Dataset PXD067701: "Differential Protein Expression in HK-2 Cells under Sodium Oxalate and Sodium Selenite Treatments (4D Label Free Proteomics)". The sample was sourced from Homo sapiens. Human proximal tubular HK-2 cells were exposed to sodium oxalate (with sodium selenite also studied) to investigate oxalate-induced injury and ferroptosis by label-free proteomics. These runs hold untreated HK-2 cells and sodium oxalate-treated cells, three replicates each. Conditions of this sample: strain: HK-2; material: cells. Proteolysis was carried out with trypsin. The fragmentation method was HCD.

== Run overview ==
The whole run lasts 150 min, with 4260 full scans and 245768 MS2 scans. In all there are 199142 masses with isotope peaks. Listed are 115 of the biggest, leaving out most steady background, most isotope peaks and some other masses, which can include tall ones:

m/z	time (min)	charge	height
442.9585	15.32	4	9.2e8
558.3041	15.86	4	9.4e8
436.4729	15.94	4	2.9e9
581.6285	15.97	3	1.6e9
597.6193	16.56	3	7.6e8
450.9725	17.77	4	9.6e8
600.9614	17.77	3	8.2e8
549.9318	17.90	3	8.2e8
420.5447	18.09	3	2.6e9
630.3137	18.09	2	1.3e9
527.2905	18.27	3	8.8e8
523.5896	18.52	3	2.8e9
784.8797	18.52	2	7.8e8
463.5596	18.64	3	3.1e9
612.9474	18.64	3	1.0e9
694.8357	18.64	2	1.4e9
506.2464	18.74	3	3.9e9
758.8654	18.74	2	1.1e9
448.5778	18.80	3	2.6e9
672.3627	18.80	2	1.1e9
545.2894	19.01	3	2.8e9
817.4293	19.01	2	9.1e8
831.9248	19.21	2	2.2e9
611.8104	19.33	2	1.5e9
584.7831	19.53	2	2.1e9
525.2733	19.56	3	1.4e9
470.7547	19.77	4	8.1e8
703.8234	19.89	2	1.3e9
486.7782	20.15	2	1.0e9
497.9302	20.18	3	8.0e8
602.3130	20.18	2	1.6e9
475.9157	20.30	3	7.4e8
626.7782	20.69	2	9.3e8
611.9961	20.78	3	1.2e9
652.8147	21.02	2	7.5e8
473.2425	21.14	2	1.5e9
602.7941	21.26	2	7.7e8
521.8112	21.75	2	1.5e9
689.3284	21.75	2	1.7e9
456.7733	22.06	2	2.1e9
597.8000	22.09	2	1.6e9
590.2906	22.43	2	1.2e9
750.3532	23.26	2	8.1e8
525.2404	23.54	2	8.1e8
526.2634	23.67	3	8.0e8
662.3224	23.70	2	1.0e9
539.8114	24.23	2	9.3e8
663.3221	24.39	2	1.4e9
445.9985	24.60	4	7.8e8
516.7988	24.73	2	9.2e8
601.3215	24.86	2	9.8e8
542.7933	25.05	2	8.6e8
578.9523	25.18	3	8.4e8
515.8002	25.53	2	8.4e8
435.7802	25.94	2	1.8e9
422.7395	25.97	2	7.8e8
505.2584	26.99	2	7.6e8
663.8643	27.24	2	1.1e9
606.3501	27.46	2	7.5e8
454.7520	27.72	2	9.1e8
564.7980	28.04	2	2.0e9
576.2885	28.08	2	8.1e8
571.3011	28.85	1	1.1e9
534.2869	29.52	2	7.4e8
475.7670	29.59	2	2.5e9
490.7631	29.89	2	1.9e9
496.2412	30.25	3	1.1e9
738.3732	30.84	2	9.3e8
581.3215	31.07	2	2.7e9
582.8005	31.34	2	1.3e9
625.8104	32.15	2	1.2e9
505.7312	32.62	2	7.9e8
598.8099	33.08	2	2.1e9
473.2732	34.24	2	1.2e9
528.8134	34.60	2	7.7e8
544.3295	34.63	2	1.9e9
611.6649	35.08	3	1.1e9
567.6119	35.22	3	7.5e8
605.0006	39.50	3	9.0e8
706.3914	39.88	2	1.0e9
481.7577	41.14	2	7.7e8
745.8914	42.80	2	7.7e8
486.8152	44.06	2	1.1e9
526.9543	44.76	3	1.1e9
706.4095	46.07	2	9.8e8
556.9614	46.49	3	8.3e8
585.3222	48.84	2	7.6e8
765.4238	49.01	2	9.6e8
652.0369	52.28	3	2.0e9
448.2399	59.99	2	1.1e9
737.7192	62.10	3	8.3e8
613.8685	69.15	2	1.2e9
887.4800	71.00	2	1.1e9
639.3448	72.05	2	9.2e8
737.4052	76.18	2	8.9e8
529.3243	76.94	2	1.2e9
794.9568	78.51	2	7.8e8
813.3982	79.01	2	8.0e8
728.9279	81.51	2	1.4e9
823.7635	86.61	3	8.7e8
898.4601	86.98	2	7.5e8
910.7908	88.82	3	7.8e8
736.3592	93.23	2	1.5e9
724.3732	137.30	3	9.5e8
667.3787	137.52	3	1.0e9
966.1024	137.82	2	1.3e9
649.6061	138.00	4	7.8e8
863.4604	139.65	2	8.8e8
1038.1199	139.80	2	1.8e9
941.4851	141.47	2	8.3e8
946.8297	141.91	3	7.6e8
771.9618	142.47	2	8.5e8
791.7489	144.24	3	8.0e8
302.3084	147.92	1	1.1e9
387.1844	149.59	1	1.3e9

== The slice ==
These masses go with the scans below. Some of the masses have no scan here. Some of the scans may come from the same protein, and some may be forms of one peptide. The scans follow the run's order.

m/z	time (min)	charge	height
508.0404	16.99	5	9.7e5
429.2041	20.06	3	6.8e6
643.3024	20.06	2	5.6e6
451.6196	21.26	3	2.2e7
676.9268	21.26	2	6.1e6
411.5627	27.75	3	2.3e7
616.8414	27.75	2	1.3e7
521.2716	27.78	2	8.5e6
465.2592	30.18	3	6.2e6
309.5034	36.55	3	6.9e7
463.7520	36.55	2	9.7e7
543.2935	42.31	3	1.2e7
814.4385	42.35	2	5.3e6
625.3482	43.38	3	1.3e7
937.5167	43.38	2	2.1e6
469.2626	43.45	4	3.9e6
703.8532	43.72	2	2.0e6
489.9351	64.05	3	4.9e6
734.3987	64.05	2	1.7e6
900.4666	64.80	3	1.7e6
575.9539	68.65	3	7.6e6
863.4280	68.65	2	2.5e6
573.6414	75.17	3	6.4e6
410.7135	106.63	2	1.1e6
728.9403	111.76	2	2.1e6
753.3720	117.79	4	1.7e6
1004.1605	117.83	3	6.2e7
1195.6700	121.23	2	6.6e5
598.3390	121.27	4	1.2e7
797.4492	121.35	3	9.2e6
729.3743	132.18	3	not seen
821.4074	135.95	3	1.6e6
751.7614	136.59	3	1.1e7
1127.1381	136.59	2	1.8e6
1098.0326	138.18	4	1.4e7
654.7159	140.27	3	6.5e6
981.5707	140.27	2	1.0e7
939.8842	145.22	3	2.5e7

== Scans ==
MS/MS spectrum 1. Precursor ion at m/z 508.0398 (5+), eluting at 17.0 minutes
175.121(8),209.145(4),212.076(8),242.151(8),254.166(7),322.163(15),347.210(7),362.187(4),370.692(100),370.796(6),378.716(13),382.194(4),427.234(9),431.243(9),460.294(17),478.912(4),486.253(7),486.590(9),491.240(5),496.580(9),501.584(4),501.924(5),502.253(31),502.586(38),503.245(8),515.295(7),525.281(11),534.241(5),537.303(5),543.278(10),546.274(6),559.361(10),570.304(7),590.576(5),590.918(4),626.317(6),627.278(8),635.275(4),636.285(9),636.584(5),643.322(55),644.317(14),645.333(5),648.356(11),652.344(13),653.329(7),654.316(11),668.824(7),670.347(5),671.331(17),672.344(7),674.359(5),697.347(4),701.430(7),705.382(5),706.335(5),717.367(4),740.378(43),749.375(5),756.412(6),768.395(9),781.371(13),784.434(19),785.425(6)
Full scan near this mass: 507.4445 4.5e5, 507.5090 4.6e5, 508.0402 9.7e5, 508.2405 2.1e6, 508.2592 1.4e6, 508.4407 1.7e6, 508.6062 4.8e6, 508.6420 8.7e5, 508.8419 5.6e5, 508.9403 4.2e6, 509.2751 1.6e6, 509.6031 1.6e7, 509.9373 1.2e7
Leading candidate: HVHC(+57.02)HLC(+57.02)C(+57.02)PDGHMQHAVLTAR (90%)
Source protein: Ribosome assembly protein METTL17, mitochondrial (METTL17, Q9H7H0)
Peak labels: 460.294 y4, 559.361 y5, 175.121 y1, 347.210 y3, 590.576 b14(3+), 209.145 a2

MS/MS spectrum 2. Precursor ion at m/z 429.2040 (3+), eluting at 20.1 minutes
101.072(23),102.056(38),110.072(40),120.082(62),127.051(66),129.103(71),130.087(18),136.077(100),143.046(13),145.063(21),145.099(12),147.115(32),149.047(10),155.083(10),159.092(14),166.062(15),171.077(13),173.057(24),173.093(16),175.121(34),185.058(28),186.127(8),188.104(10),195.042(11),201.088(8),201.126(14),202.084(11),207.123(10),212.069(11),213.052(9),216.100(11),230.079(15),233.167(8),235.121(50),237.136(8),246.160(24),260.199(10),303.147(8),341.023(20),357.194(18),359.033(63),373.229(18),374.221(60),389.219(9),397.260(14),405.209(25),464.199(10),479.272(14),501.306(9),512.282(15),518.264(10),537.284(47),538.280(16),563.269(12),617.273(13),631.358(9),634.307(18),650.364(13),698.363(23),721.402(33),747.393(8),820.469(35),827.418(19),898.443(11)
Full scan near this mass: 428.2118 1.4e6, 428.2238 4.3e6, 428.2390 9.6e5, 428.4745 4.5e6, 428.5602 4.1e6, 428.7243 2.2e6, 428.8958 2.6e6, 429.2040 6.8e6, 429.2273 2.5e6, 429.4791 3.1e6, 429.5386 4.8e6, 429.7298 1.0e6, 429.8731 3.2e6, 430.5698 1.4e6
Leading candidate: GDNTAEWDHLK (99%)
Source protein: Neutral alpha-glucosidase AB (GANAB, Q14697)
Peak labels: 129.103 y1-H2O, 110.072 immonium H, 102.056 immonium E, 147.115 y1, 405.209 y6-H2O(2+), 173.057 b2, 698.363 y5, 145.063 a2, 827.418 y6, 130.087 y1-NH3, 512.282 y4, 397.260 y3, 159.092 immonium W, 898.443 y7, 260.199 y2

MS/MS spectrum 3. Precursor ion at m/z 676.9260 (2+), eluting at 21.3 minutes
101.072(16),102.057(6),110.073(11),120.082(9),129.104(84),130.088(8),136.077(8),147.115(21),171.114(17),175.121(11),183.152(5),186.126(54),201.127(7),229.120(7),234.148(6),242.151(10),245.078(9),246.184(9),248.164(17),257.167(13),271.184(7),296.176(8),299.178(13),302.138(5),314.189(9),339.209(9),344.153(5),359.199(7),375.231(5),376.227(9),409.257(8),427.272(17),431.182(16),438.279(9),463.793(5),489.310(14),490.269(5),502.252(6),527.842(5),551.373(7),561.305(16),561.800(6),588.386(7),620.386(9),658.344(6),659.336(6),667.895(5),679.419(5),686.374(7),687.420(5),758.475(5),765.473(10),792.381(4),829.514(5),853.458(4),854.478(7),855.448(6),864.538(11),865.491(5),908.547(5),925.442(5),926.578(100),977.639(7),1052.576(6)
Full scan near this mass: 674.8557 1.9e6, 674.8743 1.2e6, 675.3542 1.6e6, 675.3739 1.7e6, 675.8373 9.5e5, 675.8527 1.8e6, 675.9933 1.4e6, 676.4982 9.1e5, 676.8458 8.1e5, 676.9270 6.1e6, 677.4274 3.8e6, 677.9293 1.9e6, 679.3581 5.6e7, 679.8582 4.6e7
Leading candidate: IGAGKPAAVVLQTK (99%)
Source protein: Neutral alpha-glucosidase AB (GANAB, Q14697)
Peak labels: 926.578 y9, 129.104 y1-H2O, 147.115 y1, 248.164 y2, 427.272 b5, 171.114 b2, 101.072 immonium Q, 489.310 y4, 257.167 internal-AGK, 299.178 b4, 864.538 b10, 242.151 b3, 765.473 b9, 376.227 y3, 339.209 internal-PAAV, 620.386 y13(2+), 438.279 internal-PAAVV, 409.257 b5-H2O, 130.088 y1-NH3, 588.386 y5, 359.199 y3-NH3, 527.842 y10(2+), 463.793 y9(2+)

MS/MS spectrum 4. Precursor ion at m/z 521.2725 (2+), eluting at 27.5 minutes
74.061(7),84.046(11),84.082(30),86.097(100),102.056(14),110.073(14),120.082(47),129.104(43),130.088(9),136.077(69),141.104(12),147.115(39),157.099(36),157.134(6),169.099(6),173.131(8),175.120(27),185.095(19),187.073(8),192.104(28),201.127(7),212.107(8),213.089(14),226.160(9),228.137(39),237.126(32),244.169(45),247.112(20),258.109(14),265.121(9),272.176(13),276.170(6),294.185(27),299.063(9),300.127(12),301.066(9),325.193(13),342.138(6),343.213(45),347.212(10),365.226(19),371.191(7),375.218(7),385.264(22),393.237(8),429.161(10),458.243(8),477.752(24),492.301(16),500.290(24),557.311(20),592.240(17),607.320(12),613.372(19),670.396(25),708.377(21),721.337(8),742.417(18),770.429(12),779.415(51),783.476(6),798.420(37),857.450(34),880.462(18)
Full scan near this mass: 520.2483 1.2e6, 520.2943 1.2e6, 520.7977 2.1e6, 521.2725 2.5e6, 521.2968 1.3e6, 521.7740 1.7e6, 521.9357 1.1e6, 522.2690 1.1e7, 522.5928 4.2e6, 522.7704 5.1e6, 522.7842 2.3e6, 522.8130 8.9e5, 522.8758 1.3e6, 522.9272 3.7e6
Leading candidate: SPDEIDLPR (99%)
Source protein: Transport and Golgi organization protein 1 homolog (MIA3, Q5JRA6)
Peak labels: 86.097 immonium L/I, 157.099 a2, 857.450 y7, 175.120 y1, 500.290 y4, 477.752 y8(2+), 385.264 y3, 613.372 y5, 185.095 b2, 742.417 y6, 102.056 immonium E, 272.176 y2, 300.127 b3, 84.046 immonium E-H2O, 429.161 b4

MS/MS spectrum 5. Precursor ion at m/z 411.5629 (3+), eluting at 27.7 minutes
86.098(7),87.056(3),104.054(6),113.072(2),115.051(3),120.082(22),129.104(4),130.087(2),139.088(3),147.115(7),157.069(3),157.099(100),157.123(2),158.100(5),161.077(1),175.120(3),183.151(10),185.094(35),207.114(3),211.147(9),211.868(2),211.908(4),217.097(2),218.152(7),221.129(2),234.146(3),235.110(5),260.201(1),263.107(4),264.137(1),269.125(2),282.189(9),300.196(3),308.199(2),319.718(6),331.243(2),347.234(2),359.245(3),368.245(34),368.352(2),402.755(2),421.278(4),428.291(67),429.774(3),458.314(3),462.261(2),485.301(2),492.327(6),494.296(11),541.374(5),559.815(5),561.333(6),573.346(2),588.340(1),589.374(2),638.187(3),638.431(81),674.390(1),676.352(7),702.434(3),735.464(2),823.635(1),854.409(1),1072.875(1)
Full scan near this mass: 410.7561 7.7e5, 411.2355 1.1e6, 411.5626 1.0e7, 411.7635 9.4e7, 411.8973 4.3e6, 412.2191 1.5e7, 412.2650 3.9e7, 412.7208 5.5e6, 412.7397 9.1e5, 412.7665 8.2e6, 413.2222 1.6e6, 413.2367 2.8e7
Leading candidate: GGMERPFVLAR (90%)
Source protein: Neutral alpha-glucosidase AB (GANAB, Q14697)
Peak labels: 120.082 immonium F, 494.296 y8(2+), 86.098 immonium L/I, 104.054 immonium M, 559.815 y9(2+), 87.056 a2, 359.245 y3, 429.774 y7(2+), 175.120 y1, 115.051 b2, 458.314 y4, 702.434 y6

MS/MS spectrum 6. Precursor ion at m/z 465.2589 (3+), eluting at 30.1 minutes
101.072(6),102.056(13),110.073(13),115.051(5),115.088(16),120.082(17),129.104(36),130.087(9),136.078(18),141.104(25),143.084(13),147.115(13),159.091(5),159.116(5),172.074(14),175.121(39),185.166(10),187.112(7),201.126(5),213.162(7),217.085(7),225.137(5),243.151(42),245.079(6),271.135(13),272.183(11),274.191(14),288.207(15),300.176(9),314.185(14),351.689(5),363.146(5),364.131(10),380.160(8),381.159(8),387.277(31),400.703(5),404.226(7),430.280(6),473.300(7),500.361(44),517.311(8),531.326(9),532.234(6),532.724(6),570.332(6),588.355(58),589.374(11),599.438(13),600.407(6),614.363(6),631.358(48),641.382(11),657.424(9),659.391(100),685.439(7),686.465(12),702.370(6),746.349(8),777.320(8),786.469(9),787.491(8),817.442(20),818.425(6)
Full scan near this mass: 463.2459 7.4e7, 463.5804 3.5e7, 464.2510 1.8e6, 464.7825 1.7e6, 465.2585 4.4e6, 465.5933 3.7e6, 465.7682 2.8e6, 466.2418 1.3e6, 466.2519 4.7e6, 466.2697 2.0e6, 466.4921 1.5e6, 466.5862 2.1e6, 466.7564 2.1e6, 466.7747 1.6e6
Leading candidate: QHDPETSVLVLR (99%)
Source protein: Neutral alpha-glucosidase AB (GANAB, Q14697)
Peak labels: 500.361 y4, 175.121 y1, 387.277 y3, 288.207 y2, 599.438 y5, 110.073 immonium H, 102.056 immonium E, 686.465 y6, 364.131 b3-NH3, 777.320 b7-H2O, 381.159 b3, 101.072 a1, 363.146 b3-H2O

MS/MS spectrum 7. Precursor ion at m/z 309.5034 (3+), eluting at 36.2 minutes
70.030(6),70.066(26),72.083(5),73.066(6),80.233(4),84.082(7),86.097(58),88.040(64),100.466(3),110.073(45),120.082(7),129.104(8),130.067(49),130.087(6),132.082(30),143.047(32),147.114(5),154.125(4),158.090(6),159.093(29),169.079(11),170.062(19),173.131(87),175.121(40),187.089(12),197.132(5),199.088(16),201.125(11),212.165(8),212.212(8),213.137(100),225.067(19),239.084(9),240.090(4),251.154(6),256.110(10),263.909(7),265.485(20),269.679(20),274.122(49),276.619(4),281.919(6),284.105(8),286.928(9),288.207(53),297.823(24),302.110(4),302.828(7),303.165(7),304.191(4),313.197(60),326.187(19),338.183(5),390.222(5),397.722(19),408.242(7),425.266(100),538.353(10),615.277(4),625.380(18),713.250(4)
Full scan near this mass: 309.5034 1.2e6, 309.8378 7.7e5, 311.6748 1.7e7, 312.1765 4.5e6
Leading candidate: DWSIHLR (99%)
Source protein: Neutral alpha-glucosidase AB (GANAB, Q14697)
Peak labels: 213.137 y3(2+), 425.266 y3, 173.131 internal-SI-CO, 88.040 a1, 313.197 y5(2+), 86.097 immonium L/I, 288.207 y2, 274.122 a2, 110.073 immonium H, 175.121 y1, 159.093 immonium W, 269.679 y4(2+), 397.722 y6-NH3(2+), 625.380 y5, 201.125 internal-SI, 538.353 y4, 284.105 b2-H2O, 408.242 y3-NH3, 251.154 internal-IH, 304.191 y5-H2O(2+)

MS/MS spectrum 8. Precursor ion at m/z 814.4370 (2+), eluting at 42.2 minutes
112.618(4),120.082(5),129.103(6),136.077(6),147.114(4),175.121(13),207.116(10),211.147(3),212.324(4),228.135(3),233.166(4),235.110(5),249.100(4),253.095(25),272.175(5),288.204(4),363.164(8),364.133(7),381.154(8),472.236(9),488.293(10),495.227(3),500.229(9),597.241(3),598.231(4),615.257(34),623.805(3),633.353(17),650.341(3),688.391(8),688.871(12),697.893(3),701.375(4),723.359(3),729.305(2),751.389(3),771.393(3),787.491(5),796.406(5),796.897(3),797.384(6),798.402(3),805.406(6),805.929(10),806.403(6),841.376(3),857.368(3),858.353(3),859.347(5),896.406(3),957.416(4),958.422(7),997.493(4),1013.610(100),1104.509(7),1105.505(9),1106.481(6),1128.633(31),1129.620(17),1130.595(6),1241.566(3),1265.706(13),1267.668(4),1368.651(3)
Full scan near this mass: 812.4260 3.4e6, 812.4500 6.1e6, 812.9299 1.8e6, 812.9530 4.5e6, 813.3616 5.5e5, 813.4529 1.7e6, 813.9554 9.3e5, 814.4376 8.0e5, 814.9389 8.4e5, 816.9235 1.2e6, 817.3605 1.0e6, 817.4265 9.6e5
Against scan 6, this peptide measures about 234.10 Da heavier. Recurring here: scan 6's y1 and y2. Shifted by that mass: that scan's b3 to 615.257 (b5 here).
Leading candidate: SFQHDPETSVLVLR (99%)
Source protein: Neutral alpha-glucosidase AB (GANAB, Q14697)
Peak labels: 1013.610 y9, 615.257 b5, 1128.633 y10, 253.095 internal-HD, 633.353 y11(2+), 175.121 y1, 1265.706 y11, 688.871 y12-NH3(2+), 805.929 parent-NH3(2+), 207.116 a2, 472.236 a4, 500.229 b4, 381.154 internal-QHD, 363.164 b3, 235.110 b2, 120.082 immonium F, 598.231 b5-NH3, 288.204 y2, 597.241 b5-H2O

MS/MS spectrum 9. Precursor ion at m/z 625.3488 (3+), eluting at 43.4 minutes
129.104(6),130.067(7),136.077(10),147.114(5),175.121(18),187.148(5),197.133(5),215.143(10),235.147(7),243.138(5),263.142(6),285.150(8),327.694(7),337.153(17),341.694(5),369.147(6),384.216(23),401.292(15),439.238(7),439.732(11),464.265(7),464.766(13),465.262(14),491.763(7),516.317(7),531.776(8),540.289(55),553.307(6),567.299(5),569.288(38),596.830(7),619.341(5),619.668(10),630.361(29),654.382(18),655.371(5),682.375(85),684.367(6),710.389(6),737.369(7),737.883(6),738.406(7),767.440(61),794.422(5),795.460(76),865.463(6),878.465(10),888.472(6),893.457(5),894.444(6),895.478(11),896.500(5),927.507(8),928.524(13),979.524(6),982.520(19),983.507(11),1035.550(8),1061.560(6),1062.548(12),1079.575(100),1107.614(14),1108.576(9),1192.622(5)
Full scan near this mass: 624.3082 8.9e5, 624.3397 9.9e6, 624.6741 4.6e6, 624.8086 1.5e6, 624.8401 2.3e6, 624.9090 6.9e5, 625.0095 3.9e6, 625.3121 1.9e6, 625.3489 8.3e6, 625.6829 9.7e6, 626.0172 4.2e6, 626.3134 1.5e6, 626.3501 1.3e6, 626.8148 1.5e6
Leading candidate: REPWLLPSQHNDIIR (99%)
Source protein: Neutral alpha-glucosidase AB (GANAB, Q14697)
Peak labels: 1079.575 y9, 682.375 b5, 795.460 b6, 540.289 y9(2+), 569.288 b4, 630.361 y5, 384.216 y6(2+), 982.520 y8, 175.121 y1, 654.382 a5, 401.292 y3, 1107.614 b9, 1062.548 y9-NH3, 895.478 y7, 439.732 y7-NH3(2+), 619.668 parent-NH3(3+), 878.465 y7-NH3, 285.150 b4(2+), 531.776 y9-NH3(2+), 737.369 b12(2+), 439.238 y7-H2O(2+), 491.763 y8(2+), 516.317 y4, 596.830 y10(2+), 1061.560 y9-H2O, 619.341 parent-H2O(3+), 341.694 b5(2+)

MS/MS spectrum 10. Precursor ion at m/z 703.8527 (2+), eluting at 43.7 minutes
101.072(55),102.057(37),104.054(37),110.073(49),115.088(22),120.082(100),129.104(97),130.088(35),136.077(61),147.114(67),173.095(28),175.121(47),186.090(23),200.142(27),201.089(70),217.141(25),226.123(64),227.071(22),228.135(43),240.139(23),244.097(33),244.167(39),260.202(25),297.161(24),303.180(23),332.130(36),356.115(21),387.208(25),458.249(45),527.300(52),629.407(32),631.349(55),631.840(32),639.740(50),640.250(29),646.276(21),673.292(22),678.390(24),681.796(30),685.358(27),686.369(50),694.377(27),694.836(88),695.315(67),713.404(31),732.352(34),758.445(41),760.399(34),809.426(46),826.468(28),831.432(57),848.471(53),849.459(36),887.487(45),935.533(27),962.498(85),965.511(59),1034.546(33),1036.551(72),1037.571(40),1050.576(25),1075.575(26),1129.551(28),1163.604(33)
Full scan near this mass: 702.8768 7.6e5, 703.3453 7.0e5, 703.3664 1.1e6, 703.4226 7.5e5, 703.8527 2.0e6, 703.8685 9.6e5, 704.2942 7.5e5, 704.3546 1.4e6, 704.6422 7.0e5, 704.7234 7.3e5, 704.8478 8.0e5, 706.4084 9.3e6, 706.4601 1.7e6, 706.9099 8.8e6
Leading candidate: AEMLGDLSDSQLK (65%)
Source protein: Eukaryotic translation initiation factor 3 subunit K (EIF3K, Q9UBQ5), if the peptide is right
Peak labels: 129.104 y1-H2O, 962.498 y9, 201.089 b2, 147.114 y1, 101.072 immonium Q, 104.054 immonium M, 102.057 immonium E, 332.130 b3, 130.088 y1-NH3, 173.095 a2, 1075.575 y10, 260.202 y2, 387.208 y7-NH3(2+)

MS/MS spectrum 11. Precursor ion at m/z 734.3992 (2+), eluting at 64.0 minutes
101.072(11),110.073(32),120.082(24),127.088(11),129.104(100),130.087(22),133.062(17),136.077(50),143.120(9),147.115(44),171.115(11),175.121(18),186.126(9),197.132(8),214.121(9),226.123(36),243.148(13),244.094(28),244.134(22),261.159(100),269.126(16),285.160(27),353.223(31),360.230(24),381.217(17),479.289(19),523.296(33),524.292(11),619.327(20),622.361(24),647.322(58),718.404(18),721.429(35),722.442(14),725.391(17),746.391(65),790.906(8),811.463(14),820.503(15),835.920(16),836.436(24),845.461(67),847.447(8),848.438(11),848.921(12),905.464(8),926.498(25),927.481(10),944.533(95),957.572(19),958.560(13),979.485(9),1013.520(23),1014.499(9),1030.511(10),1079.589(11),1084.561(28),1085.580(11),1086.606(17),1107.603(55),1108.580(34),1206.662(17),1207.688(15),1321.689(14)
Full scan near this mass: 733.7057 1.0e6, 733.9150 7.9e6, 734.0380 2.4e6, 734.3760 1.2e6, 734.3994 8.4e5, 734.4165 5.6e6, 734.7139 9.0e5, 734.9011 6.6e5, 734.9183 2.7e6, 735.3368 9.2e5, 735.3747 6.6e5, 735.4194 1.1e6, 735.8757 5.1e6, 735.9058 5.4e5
Leading candidate: GINVASDWSIHLR (85%)
Source protein: Neutral alpha-glucosidase AB (GANAB, Q14697)
Peak labels: 110.073 immonium H, 1084.561 y9, 285.160 b3, 926.498 y7, 1013.520 y8, 175.121 y1, 725.391 parent-H2O(2+), 811.463 y6, 524.292 b6-H2O, 171.115 b2, 143.120 a2

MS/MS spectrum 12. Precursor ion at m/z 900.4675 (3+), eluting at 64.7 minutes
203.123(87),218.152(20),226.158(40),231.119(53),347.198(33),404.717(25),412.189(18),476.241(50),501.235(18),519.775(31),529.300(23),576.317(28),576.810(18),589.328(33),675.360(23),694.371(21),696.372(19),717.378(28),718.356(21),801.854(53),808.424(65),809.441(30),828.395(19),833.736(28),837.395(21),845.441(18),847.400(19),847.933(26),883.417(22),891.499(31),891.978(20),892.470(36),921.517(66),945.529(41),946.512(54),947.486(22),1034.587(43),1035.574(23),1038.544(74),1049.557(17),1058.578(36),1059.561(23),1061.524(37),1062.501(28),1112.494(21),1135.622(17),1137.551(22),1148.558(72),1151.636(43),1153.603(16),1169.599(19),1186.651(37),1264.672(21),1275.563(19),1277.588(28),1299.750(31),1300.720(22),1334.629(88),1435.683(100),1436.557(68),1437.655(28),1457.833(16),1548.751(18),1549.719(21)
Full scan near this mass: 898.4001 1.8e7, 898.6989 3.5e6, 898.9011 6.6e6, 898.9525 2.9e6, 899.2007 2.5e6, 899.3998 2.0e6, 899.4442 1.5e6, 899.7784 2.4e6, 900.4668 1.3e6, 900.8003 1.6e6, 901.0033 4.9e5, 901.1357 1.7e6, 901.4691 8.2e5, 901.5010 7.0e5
Leading candidate: MVPKPEEINLLTGESDTQQIEAEK (99%)
Source protein: Lipid scramblase CLPTM1L (CLPTM1L, Q96KA5)
Peak labels: 1435.683 y13, 1334.629 y12, 203.123 a2, 1038.544 b9, 1148.558 y10, 946.512 y8, 231.119 b2, 476.241 y4, 1151.636 b10, 1061.524 y9, 589.328 y5, 347.198 y3, 519.775 b9(2+), 576.317 b10(2+), 1277.588 y11, 717.378 y6, 845.441 y7, 1548.751 y14

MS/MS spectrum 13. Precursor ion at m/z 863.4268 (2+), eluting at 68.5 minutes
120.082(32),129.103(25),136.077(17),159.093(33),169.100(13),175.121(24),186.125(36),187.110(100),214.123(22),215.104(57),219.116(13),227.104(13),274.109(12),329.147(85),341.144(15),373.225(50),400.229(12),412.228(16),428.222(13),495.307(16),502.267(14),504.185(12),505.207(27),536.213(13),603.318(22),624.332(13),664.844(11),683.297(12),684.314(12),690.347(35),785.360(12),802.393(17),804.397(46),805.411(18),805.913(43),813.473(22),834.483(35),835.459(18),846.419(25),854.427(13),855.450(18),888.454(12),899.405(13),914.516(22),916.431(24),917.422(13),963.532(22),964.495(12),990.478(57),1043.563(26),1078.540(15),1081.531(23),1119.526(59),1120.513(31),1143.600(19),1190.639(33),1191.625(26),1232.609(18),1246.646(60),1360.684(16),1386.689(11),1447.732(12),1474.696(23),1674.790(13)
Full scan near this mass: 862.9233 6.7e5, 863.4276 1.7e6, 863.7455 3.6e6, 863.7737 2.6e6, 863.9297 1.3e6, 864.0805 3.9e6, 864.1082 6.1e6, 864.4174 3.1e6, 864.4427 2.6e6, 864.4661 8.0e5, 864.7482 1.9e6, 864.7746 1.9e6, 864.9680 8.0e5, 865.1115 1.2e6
Leading candidate: DPEGHFETPIWIER (95%)
Source protein: Neutral alpha-glucosidase AB (GANAB, Q14697)
Peak labels: 805.913 y13(2+), 1190.639 y9, 159.093 immonium W, 120.082 immonium F, 1043.563 y8, 175.121 y1, 914.516 y7, 813.473 y6, 854.427 parent-H2O(2+), 536.213 b5, 683.297 b6, 400.229 y3-NH3

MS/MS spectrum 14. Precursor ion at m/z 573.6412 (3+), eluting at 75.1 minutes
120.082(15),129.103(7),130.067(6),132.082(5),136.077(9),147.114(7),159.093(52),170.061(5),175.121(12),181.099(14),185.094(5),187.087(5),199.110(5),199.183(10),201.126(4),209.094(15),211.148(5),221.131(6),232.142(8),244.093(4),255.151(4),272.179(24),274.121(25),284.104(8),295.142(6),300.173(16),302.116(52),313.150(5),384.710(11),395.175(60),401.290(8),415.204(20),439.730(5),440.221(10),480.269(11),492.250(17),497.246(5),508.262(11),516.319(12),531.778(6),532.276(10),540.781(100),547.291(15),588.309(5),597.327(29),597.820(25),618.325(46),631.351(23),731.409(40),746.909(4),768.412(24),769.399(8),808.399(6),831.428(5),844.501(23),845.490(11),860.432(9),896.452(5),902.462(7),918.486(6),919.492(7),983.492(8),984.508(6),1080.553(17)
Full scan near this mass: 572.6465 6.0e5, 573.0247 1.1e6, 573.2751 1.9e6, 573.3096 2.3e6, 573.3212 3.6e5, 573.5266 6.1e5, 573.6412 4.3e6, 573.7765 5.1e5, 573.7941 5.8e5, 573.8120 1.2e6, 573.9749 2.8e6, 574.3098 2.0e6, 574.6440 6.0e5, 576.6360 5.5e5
Against scan 9, this peptide measures about 155.12 Da lighter. The peaks in common include scan 9's y1, y3 and y4.
Leading candidate: EPWLLPSQHN(+0.98)DIIR (99%)
Source protein: Neutral alpha-glucosidase AB (GANAB, Q14697)
Peak labels: 540.781 y9(2+), 395.175 b3-H2O, 159.093 immonium W, 597.327 y10(2+), 768.412 y6, 272.179 internal-WL-CO, 631.351 y5, 1080.553 y9, 492.250 y8(2+), 300.173 internal-WL, 209.094 b2-H2O, 175.121 y1, 516.319 y4, 384.710 y6(2+), 508.262 b4-H2O, 532.276 y9-NH3(2+), 440.221 y7-NH3(2+), 401.290 y3, 983.492 y8, 531.778 y9-H2O(2+), 896.452 y7, 185.094 internal-PS, 588.309 y10-H2O(2+), 439.730 y7-H2O(2+), 211.148 internal-LP, 199.110 a2, 746.909 y12(2+)

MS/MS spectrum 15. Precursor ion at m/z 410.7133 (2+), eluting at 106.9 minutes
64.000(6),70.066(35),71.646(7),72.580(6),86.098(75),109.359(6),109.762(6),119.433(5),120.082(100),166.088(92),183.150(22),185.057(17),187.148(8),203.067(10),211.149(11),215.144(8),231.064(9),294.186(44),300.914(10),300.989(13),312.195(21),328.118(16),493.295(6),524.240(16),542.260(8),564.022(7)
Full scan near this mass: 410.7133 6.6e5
Leading candidate: DDPITLF (75%)
Source protein: Neutral alpha-glucosidase AB (GANAB, Q14697), if the peptide is right
Peak labels: 120.082 immonium F, 166.088 y1, 86.098 immonium L/I, 70.066 immonium P, 312.195 internal-PIT, 524.240 b5-H2O, 328.118 b3, 203.067 a2, 231.064 b2, 493.295 y4

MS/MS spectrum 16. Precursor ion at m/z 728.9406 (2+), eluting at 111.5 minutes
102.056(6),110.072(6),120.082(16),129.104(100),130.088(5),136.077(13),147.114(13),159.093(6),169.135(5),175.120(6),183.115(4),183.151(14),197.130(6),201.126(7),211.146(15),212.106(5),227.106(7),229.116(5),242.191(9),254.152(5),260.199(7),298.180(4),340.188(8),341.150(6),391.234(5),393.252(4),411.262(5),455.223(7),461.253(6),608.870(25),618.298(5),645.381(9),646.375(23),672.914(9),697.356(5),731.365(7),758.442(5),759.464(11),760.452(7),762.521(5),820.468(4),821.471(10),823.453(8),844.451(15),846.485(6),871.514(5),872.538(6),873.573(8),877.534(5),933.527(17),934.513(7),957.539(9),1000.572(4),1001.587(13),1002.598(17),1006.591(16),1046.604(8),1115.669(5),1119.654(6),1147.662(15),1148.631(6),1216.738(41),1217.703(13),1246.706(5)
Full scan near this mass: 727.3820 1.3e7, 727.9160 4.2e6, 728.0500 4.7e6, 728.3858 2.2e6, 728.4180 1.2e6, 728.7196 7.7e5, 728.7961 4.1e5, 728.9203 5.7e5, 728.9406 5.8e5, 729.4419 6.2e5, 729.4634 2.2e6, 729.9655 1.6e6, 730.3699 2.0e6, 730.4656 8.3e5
Leading candidate: LPVTLSSIPVFQR (99%)
Source protein: Neutral alpha-glucosidase AB (GANAB, Q14697)
Peak labels: 646.375 y5, 933.527 y8, 120.082 immonium F, 1147.662 y10, 211.146 b2, 183.151 a2, 759.464 y6, 1046.604 y9, 175.120 y1, 846.485 y7, 411.262 b4, 1246.706 y11, 393.252 b4-H2O, 298.180 internal-PVT

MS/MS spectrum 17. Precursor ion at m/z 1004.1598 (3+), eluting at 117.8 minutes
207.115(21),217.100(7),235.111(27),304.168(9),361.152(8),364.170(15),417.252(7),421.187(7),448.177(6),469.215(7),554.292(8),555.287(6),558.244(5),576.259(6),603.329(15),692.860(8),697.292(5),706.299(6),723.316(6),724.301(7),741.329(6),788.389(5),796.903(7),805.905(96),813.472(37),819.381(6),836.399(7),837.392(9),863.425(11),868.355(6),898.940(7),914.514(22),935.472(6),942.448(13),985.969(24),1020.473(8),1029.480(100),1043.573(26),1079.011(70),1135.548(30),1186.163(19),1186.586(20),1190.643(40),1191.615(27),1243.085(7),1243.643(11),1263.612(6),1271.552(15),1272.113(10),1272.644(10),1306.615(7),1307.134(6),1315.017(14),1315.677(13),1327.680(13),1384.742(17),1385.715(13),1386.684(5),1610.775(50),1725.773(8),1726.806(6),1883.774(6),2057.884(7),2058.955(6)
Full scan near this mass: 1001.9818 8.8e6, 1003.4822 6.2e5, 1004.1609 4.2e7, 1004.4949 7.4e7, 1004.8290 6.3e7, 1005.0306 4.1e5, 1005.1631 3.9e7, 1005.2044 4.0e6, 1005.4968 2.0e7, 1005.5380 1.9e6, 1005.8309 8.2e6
Relative to scan 13, this peptide measures about 1284.62 Da heavier. Shared peaks include scan 13's y6, y7, y8, y9 and y13(2+).
Leading candidate: FSFSGNTLVSSSADPEGHFETPIWIER (99%)
Source protein: Neutral alpha-glucosidase AB (GANAB, Q14697)
Peak labels: 1029.480 y18(2+), 805.905 y13(2+), 1079.011 y19(2+), 1610.775 y13, 1190.643 y9, 813.472 y6, 1135.548 y20(2+), 235.111 b2, 1043.573 y8, 985.969 y17(2+), 914.514 y7, 207.115 a2, 364.170 b3-H2O, 603.329 y4, 942.448 y16(2+), 1327.680 y10, 863.425 y14(2+), 837.392 b8-NH3, 304.168 y2, 1020.473 y18-H2O(2+), 692.860 y11(2+), 217.100 b2-H2O, 898.940 y15(2+), 836.399 b8-H2O, 1306.615 y24-NH3(2+), 417.252 y3, 796.903 y13-H2O(2+), 421.187 internal-PEGH, 1243.085 y22(2+), 724.301 b7-NH3, 469.215 b4, 741.329 b7, 935.472 b9-H2O, 723.316 b7-H2O

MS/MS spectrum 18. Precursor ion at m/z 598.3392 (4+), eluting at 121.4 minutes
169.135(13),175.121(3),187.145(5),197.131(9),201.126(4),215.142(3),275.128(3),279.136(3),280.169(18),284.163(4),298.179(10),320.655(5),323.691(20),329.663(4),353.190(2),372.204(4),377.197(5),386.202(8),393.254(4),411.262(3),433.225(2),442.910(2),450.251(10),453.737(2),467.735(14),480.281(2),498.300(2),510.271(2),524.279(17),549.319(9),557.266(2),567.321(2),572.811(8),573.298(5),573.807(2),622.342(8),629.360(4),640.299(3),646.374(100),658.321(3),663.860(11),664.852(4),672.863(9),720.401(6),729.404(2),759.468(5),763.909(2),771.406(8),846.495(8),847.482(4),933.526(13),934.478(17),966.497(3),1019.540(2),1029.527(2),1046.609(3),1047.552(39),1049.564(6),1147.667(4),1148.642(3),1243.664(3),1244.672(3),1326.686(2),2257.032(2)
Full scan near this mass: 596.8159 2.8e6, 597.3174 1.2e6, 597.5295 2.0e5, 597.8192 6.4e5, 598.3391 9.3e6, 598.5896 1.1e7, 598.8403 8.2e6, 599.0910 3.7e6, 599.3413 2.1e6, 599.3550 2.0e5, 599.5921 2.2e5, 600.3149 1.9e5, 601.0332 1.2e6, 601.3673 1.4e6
Compared with scan 16, this peptide measures about 933.46 Da heavier. The peaks in common include that scan's y1, y5, y6, y7, y8, y9 and y10.
Leading candidate: HHGPQTLYLPVTLSSIPVFQR (99%)
Source protein: Neutral alpha-glucosidase AB (GANAB, Q14697)
Peak labels: 646.374 y5, 1047.552 b9, 323.691 y5(2+), 280.169 internal-PVT-H2O, 524.279 b9(2+), 934.478 b8, 467.735 b8(2+), 169.135 internal-PV-CO, 933.526 y8, 663.860 b12-H2O(2+), 298.179 internal-PVT, 450.251 y3, 197.131 internal-PV, 549.319 y4, 672.863 b12(2+), 771.406 b7, 846.495 y7, 572.811 b10(2+), 622.342 b11(2+), 386.202 b7(2+), 720.401 b13-H2O(2+), 187.145 internal-TL-CO, 759.468 y6, 320.655 b6-H2O(2+), 377.197 b7-H2O(2+), 1147.667 y10, 329.663 b6(2+), 201.126 internal-VT, 175.121 y1, 658.321 b6, 275.128 b2, 411.262 internal-LPVT, 640.299 b6-H2O, 215.142 internal-TL, 1244.672 b11 iso1, 1243.664 b11, 279.136 b5(2+), 1046.609 y9, 763.909 b14-H2O(2+), 433.225 y3-NH3, 729.404 b13(2+), 557.266 b5, 498.300 internal-PVTLS, 1029.527 b9-H2O

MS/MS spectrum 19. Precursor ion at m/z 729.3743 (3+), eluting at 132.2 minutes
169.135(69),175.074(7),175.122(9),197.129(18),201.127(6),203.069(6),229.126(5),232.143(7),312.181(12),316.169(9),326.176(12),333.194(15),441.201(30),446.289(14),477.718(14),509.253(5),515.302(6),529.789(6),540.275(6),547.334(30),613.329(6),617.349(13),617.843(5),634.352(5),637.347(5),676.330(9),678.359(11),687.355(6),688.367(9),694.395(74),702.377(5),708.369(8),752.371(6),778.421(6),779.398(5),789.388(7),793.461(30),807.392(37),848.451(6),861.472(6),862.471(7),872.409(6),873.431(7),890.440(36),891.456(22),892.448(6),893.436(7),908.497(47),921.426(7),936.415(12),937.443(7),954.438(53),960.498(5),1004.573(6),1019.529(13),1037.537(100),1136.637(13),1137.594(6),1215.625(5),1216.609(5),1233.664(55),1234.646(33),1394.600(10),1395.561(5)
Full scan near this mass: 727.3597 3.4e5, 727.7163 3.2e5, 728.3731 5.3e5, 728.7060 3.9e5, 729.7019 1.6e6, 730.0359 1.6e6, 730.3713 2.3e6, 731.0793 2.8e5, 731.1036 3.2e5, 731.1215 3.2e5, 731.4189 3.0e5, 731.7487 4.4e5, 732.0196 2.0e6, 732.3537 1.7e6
Leading candidate: unknown

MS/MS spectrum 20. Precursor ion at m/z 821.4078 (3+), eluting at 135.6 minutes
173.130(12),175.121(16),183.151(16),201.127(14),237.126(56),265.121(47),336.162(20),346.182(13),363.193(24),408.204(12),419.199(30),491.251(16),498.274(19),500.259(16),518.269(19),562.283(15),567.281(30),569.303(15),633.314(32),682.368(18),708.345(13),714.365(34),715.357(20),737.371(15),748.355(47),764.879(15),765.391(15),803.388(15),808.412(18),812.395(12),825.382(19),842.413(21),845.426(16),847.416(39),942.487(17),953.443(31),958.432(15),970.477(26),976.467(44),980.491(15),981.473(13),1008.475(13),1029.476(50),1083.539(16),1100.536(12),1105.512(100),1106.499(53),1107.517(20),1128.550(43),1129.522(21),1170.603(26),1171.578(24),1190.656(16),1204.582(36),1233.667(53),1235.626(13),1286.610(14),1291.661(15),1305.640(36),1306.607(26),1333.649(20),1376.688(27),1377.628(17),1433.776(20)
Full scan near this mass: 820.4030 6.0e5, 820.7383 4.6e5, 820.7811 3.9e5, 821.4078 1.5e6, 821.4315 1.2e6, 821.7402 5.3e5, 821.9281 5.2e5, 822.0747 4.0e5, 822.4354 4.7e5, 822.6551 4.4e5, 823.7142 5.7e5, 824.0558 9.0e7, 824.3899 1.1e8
Leading candidate: FWIHMQDAVYSLQQFGFSEK via the M+1 peak (90%)
Source protein: Lipid scramblase CLPTM1L (CLPTM1L, Q96KA5)
Peak labels: 1029.476 b8, 976.467 b16(2+), 1128.550 b9, 714.365 y6, 953.443 y8-NH3, 567.281 y5, 1170.603 y10, 970.477 y8, 363.193 y3, 842.413 y7, 1333.649 y11, 715.357 b5, 825.382 b6-H2O, 1083.539 y9, 958.432 b7, 737.371 b12-H2O(2+), 708.345 y12-NH3(2+)

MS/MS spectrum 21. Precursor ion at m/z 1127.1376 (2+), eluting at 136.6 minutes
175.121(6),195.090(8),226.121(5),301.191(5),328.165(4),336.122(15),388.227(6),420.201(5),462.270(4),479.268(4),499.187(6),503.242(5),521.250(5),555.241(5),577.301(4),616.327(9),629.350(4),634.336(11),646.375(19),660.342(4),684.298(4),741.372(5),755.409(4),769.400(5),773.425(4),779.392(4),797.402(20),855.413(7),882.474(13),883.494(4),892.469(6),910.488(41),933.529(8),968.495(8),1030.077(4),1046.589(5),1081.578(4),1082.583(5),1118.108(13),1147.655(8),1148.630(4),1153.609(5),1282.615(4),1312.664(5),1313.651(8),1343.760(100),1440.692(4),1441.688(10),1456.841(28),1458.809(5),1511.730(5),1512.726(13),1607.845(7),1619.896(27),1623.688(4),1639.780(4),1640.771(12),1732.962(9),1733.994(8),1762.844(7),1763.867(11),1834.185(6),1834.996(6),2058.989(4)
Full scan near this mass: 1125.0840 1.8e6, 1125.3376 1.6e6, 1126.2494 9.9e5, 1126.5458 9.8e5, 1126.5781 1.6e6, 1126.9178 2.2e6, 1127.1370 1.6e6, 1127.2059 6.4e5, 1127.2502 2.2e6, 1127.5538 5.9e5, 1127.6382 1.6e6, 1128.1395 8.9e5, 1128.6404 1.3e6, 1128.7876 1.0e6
Against scan 18, the neutral mass is about 137.07 Da lighter. Recurring here: that scan's y1, y5, y8, y9 and y10. Shifted by that mass: that scan's b5 to 420.201 (b4 here), b6 to 521.250 (b5 here), b7 to 634.336 (b6 here), b8 to 797.402 (b7 here), b9 to 910.488 (b8 here).
Leading candidate: HGPQTLYLPVTLSSIPVFQR (99%)
Source protein: Neutral alpha-glucosidase AB (GANAB, Q14697)
Peak labels: 1343.760 y12, 910.488 b8, 1456.841 y13, 1619.896 y14, 797.402 b7, 646.375 y5, 1118.108 parent-H2O(2+), 634.336 b6, 616.327 b6-H2O, 1147.655 y10, 933.529 y8, 195.090 b2, 175.121 y1, 892.469 b8-H2O, 420.201 b4, 521.250 b5, 503.242 b5-H2O, 226.121 internal-PQ, 1046.589 y9, 769.400 a7, 779.392 b7-H2O, 629.350 y5-NH3, 1030.077 y18(2+)

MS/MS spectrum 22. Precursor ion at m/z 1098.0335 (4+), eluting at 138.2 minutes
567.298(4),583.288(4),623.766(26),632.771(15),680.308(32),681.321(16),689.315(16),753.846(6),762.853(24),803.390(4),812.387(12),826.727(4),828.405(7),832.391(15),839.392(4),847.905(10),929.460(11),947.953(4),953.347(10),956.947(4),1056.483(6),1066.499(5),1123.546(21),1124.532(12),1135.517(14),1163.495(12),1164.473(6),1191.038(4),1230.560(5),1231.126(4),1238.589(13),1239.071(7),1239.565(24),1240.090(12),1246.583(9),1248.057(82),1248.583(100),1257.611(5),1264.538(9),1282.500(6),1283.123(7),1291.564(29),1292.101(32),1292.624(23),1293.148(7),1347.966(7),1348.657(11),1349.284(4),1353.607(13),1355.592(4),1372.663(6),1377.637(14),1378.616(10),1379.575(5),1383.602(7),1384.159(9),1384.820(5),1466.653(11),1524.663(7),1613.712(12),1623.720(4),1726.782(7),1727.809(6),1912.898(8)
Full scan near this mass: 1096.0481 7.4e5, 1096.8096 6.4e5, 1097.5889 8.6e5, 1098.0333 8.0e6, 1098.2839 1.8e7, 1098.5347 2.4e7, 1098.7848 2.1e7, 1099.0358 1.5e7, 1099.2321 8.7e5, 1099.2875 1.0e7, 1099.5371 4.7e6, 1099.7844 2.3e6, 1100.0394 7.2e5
Leading candidate: SSEC(+57.02)MKDDPITLFVALSPQGTAQGELFLDDGHTFNYQTR (99%)
Source protein: Neutral alpha-glucosidase AB (GANAB, Q14697)
Peak labels: 680.308 b12-H2O(2+), 623.766 b11-H2O(2+), 1239.565 y22-NH3(2+), 762.853 b13(2+), 1123.546 y9, 689.315 b12(2+), 681.321 y5, 832.391 y22(3+), 632.771 b11(2+), 1135.517 y20(2+), 1377.637 b12, 1353.607 y11, 812.387 b14(2+), 1613.712 y13, 1163.495 b10, 1466.653 y12, 929.460 y7, 847.905 b15(2+), 953.347 b8, 1264.538 b11, 1912.898 y16, 828.405 y6, 1524.663 b13, 1239.071 b23(2+), 1056.483 y18(2+), 753.846 b13-H2O(2+), 1230.560 b23-NH3(2+), 1066.499 y8, 583.288 internal-PQGTAQ, 1191.038 y21-NH3(2+), 956.947 y16(2+), 839.392 b15-NH3(2+), 1623.720 b14, 947.953 b17(2+), 567.298 y4

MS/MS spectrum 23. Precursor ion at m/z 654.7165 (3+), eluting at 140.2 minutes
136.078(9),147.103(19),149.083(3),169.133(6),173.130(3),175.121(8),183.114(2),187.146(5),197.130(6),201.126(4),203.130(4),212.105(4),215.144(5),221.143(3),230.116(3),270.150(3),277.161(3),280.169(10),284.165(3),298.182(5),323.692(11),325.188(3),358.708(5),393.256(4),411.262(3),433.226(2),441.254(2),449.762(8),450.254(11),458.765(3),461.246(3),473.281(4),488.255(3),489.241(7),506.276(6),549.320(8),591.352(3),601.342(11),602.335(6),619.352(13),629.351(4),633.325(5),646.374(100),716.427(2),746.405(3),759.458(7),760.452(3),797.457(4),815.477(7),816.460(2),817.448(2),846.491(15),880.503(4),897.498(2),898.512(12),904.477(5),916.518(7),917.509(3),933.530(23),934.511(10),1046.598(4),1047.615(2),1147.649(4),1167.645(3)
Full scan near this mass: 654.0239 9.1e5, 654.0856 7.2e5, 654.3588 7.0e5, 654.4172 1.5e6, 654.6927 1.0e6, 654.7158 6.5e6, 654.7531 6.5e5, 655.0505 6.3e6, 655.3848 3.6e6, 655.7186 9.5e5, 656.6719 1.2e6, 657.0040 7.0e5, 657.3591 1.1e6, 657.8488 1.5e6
Relative to scan 21, the neutral mass is about 291.13 Da lighter. Shared peaks include that scan's y1, y5, y8, y9 and y10. Shifted by that mass: scan 21's b5 to 230.116 (b2 here), b8 to 619.352 (b5 here).
Leading candidate: QTLYLPVTLSSIPVFQR (99%)
Source protein: Neutral alpha-glucosidase AB (GANAB, Q14697)
Peak labels: 646.374 y5, 933.530 y8, 846.491 y7, 619.352 b5, 898.512 b8-H2O, 323.692 y5(2+), 450.254 y3, 601.342 b5-H2O, 280.169 internal-PVT-H2O, 136.078 immonium Y, 549.320 y4, 175.121 y1, 489.241 b4-NH3, 916.518 b8, 759.458 y6, 815.477 b7, 169.133 internal-PV-CO, 197.130 internal-PV, 298.182 internal-PVT, 1147.649 y10, 629.351 y5-NH3, 797.457 b7-H2O, 1046.598 y9, 473.281 internal-YLPV, 212.105 b2-H2O, 201.126 internal-VT, 230.116 b2, 488.255 b4-H2O, 325.188 b3-H2O, 411.262 internal-LPVT, 173.130 internal-VT-CO, 183.114 internal-VT-H2O, 433.226 y3-NH3

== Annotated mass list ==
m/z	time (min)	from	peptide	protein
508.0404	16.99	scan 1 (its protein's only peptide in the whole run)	HVHC(+57.02)HLC(+57.02)C(+57.02)PDGHMQHAVLTAR	METTL17 (rests on one peptide)
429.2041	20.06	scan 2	GDNTAEWDHLK	GANAB
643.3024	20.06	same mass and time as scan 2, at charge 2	GDNTAEWDHLK	GANAB
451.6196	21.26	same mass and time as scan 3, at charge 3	IGAGKPAAVVLQTK	GANAB
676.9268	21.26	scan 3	IGAGKPAAVVLQTK	GANAB
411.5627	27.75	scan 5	GGMERPFVLAR	GANAB
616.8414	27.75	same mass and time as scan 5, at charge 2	GGMERPFVLAR	GANAB
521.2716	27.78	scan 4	SPDEIDLPR	MIA3
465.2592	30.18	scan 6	QHDPETSVLVLR	GANAB
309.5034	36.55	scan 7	DWSIHLR	GANAB
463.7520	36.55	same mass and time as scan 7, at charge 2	DWSIHLR	GANAB
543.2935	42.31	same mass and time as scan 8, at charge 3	SFQHDPETSVLVLR	GANAB
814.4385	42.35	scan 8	SFQHDPETSVLVLR	GANAB
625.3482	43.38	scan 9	REPWLLPSQHNDIIR	GANAB
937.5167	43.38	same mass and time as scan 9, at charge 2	REPWLLPSQHNDIIR	GANAB
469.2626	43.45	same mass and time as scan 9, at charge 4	REPWLLPSQHNDIIR	GANAB
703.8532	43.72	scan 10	AEMLGDLSDSQLK (uncertain)	EIF3K, if the peptide is right
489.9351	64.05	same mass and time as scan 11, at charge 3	GINVASDWSIHLR	GANAB
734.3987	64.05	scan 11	GINVASDWSIHLR	GANAB
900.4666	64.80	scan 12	MVPKPEEINLLTGESDTQQIEAEK	CLPTM1L
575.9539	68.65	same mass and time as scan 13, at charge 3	DPEGHFETPIWIER	GANAB
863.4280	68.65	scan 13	DPEGHFETPIWIER	GANAB
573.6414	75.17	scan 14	EPWLLPSQHN(+0.98)DIIR	GANAB
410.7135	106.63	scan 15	DDPITLF (uncertain)	GANAB, if the peptide is right
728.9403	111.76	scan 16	LPVTLSSIPVFQR	GANAB
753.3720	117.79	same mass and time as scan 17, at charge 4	FSFSGNTLVSSSADPEGHFETPIWIER	GANAB
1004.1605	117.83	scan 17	FSFSGNTLVSSSADPEGHFETPIWIER	GANAB
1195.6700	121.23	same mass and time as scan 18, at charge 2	HHGPQTLYLPVTLSSIPVFQR	GANAB
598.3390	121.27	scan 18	HHGPQTLYLPVTLSSIPVFQR	GANAB
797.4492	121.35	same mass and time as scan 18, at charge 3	HHGPQTLYLPVTLSSIPVFQR	GANAB
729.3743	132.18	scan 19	unassigned	-
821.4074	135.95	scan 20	FWIHMQDAVYSLQQFGFSEK via the M+1 peak	CLPTM1L
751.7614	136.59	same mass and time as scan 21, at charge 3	HGPQTLYLPVTLSSIPVFQR	GANAB
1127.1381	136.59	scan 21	HGPQTLYLPVTLSSIPVFQR	GANAB
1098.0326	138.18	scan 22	SSEC(+57.02)MKDDPITLFVALSPQGTAQGELFLDDGHTFNYQTR	GANAB
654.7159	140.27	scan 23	QTLYLPVTLSSIPVFQR	GANAB
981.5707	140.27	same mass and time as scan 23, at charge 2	QTLYLPVTLSSIPVFQR	GANAB
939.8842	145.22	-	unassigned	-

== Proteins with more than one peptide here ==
- Scans 2, 3, 5, 6, 7, 8, 9, 11, 13, 14, 16, 17, 18, 21, 22 and 23: 16 peptides of Neutral alpha-glucosidase AB (GANAB, Q14697). These scans cover residues 592-602, 617-627, 684-698, 785-805, 819-857, 865-891, 895-908, 916-929 and 932-944 of its 944 residues. Scan 15 may belong here too.
- Scans 12 and 20: 2 peptides of Lipid scramblase CLPTM1L (CLPTM1L, Q96KA5). These scans cover residues 134-157 and 251-270 of its 538 residues.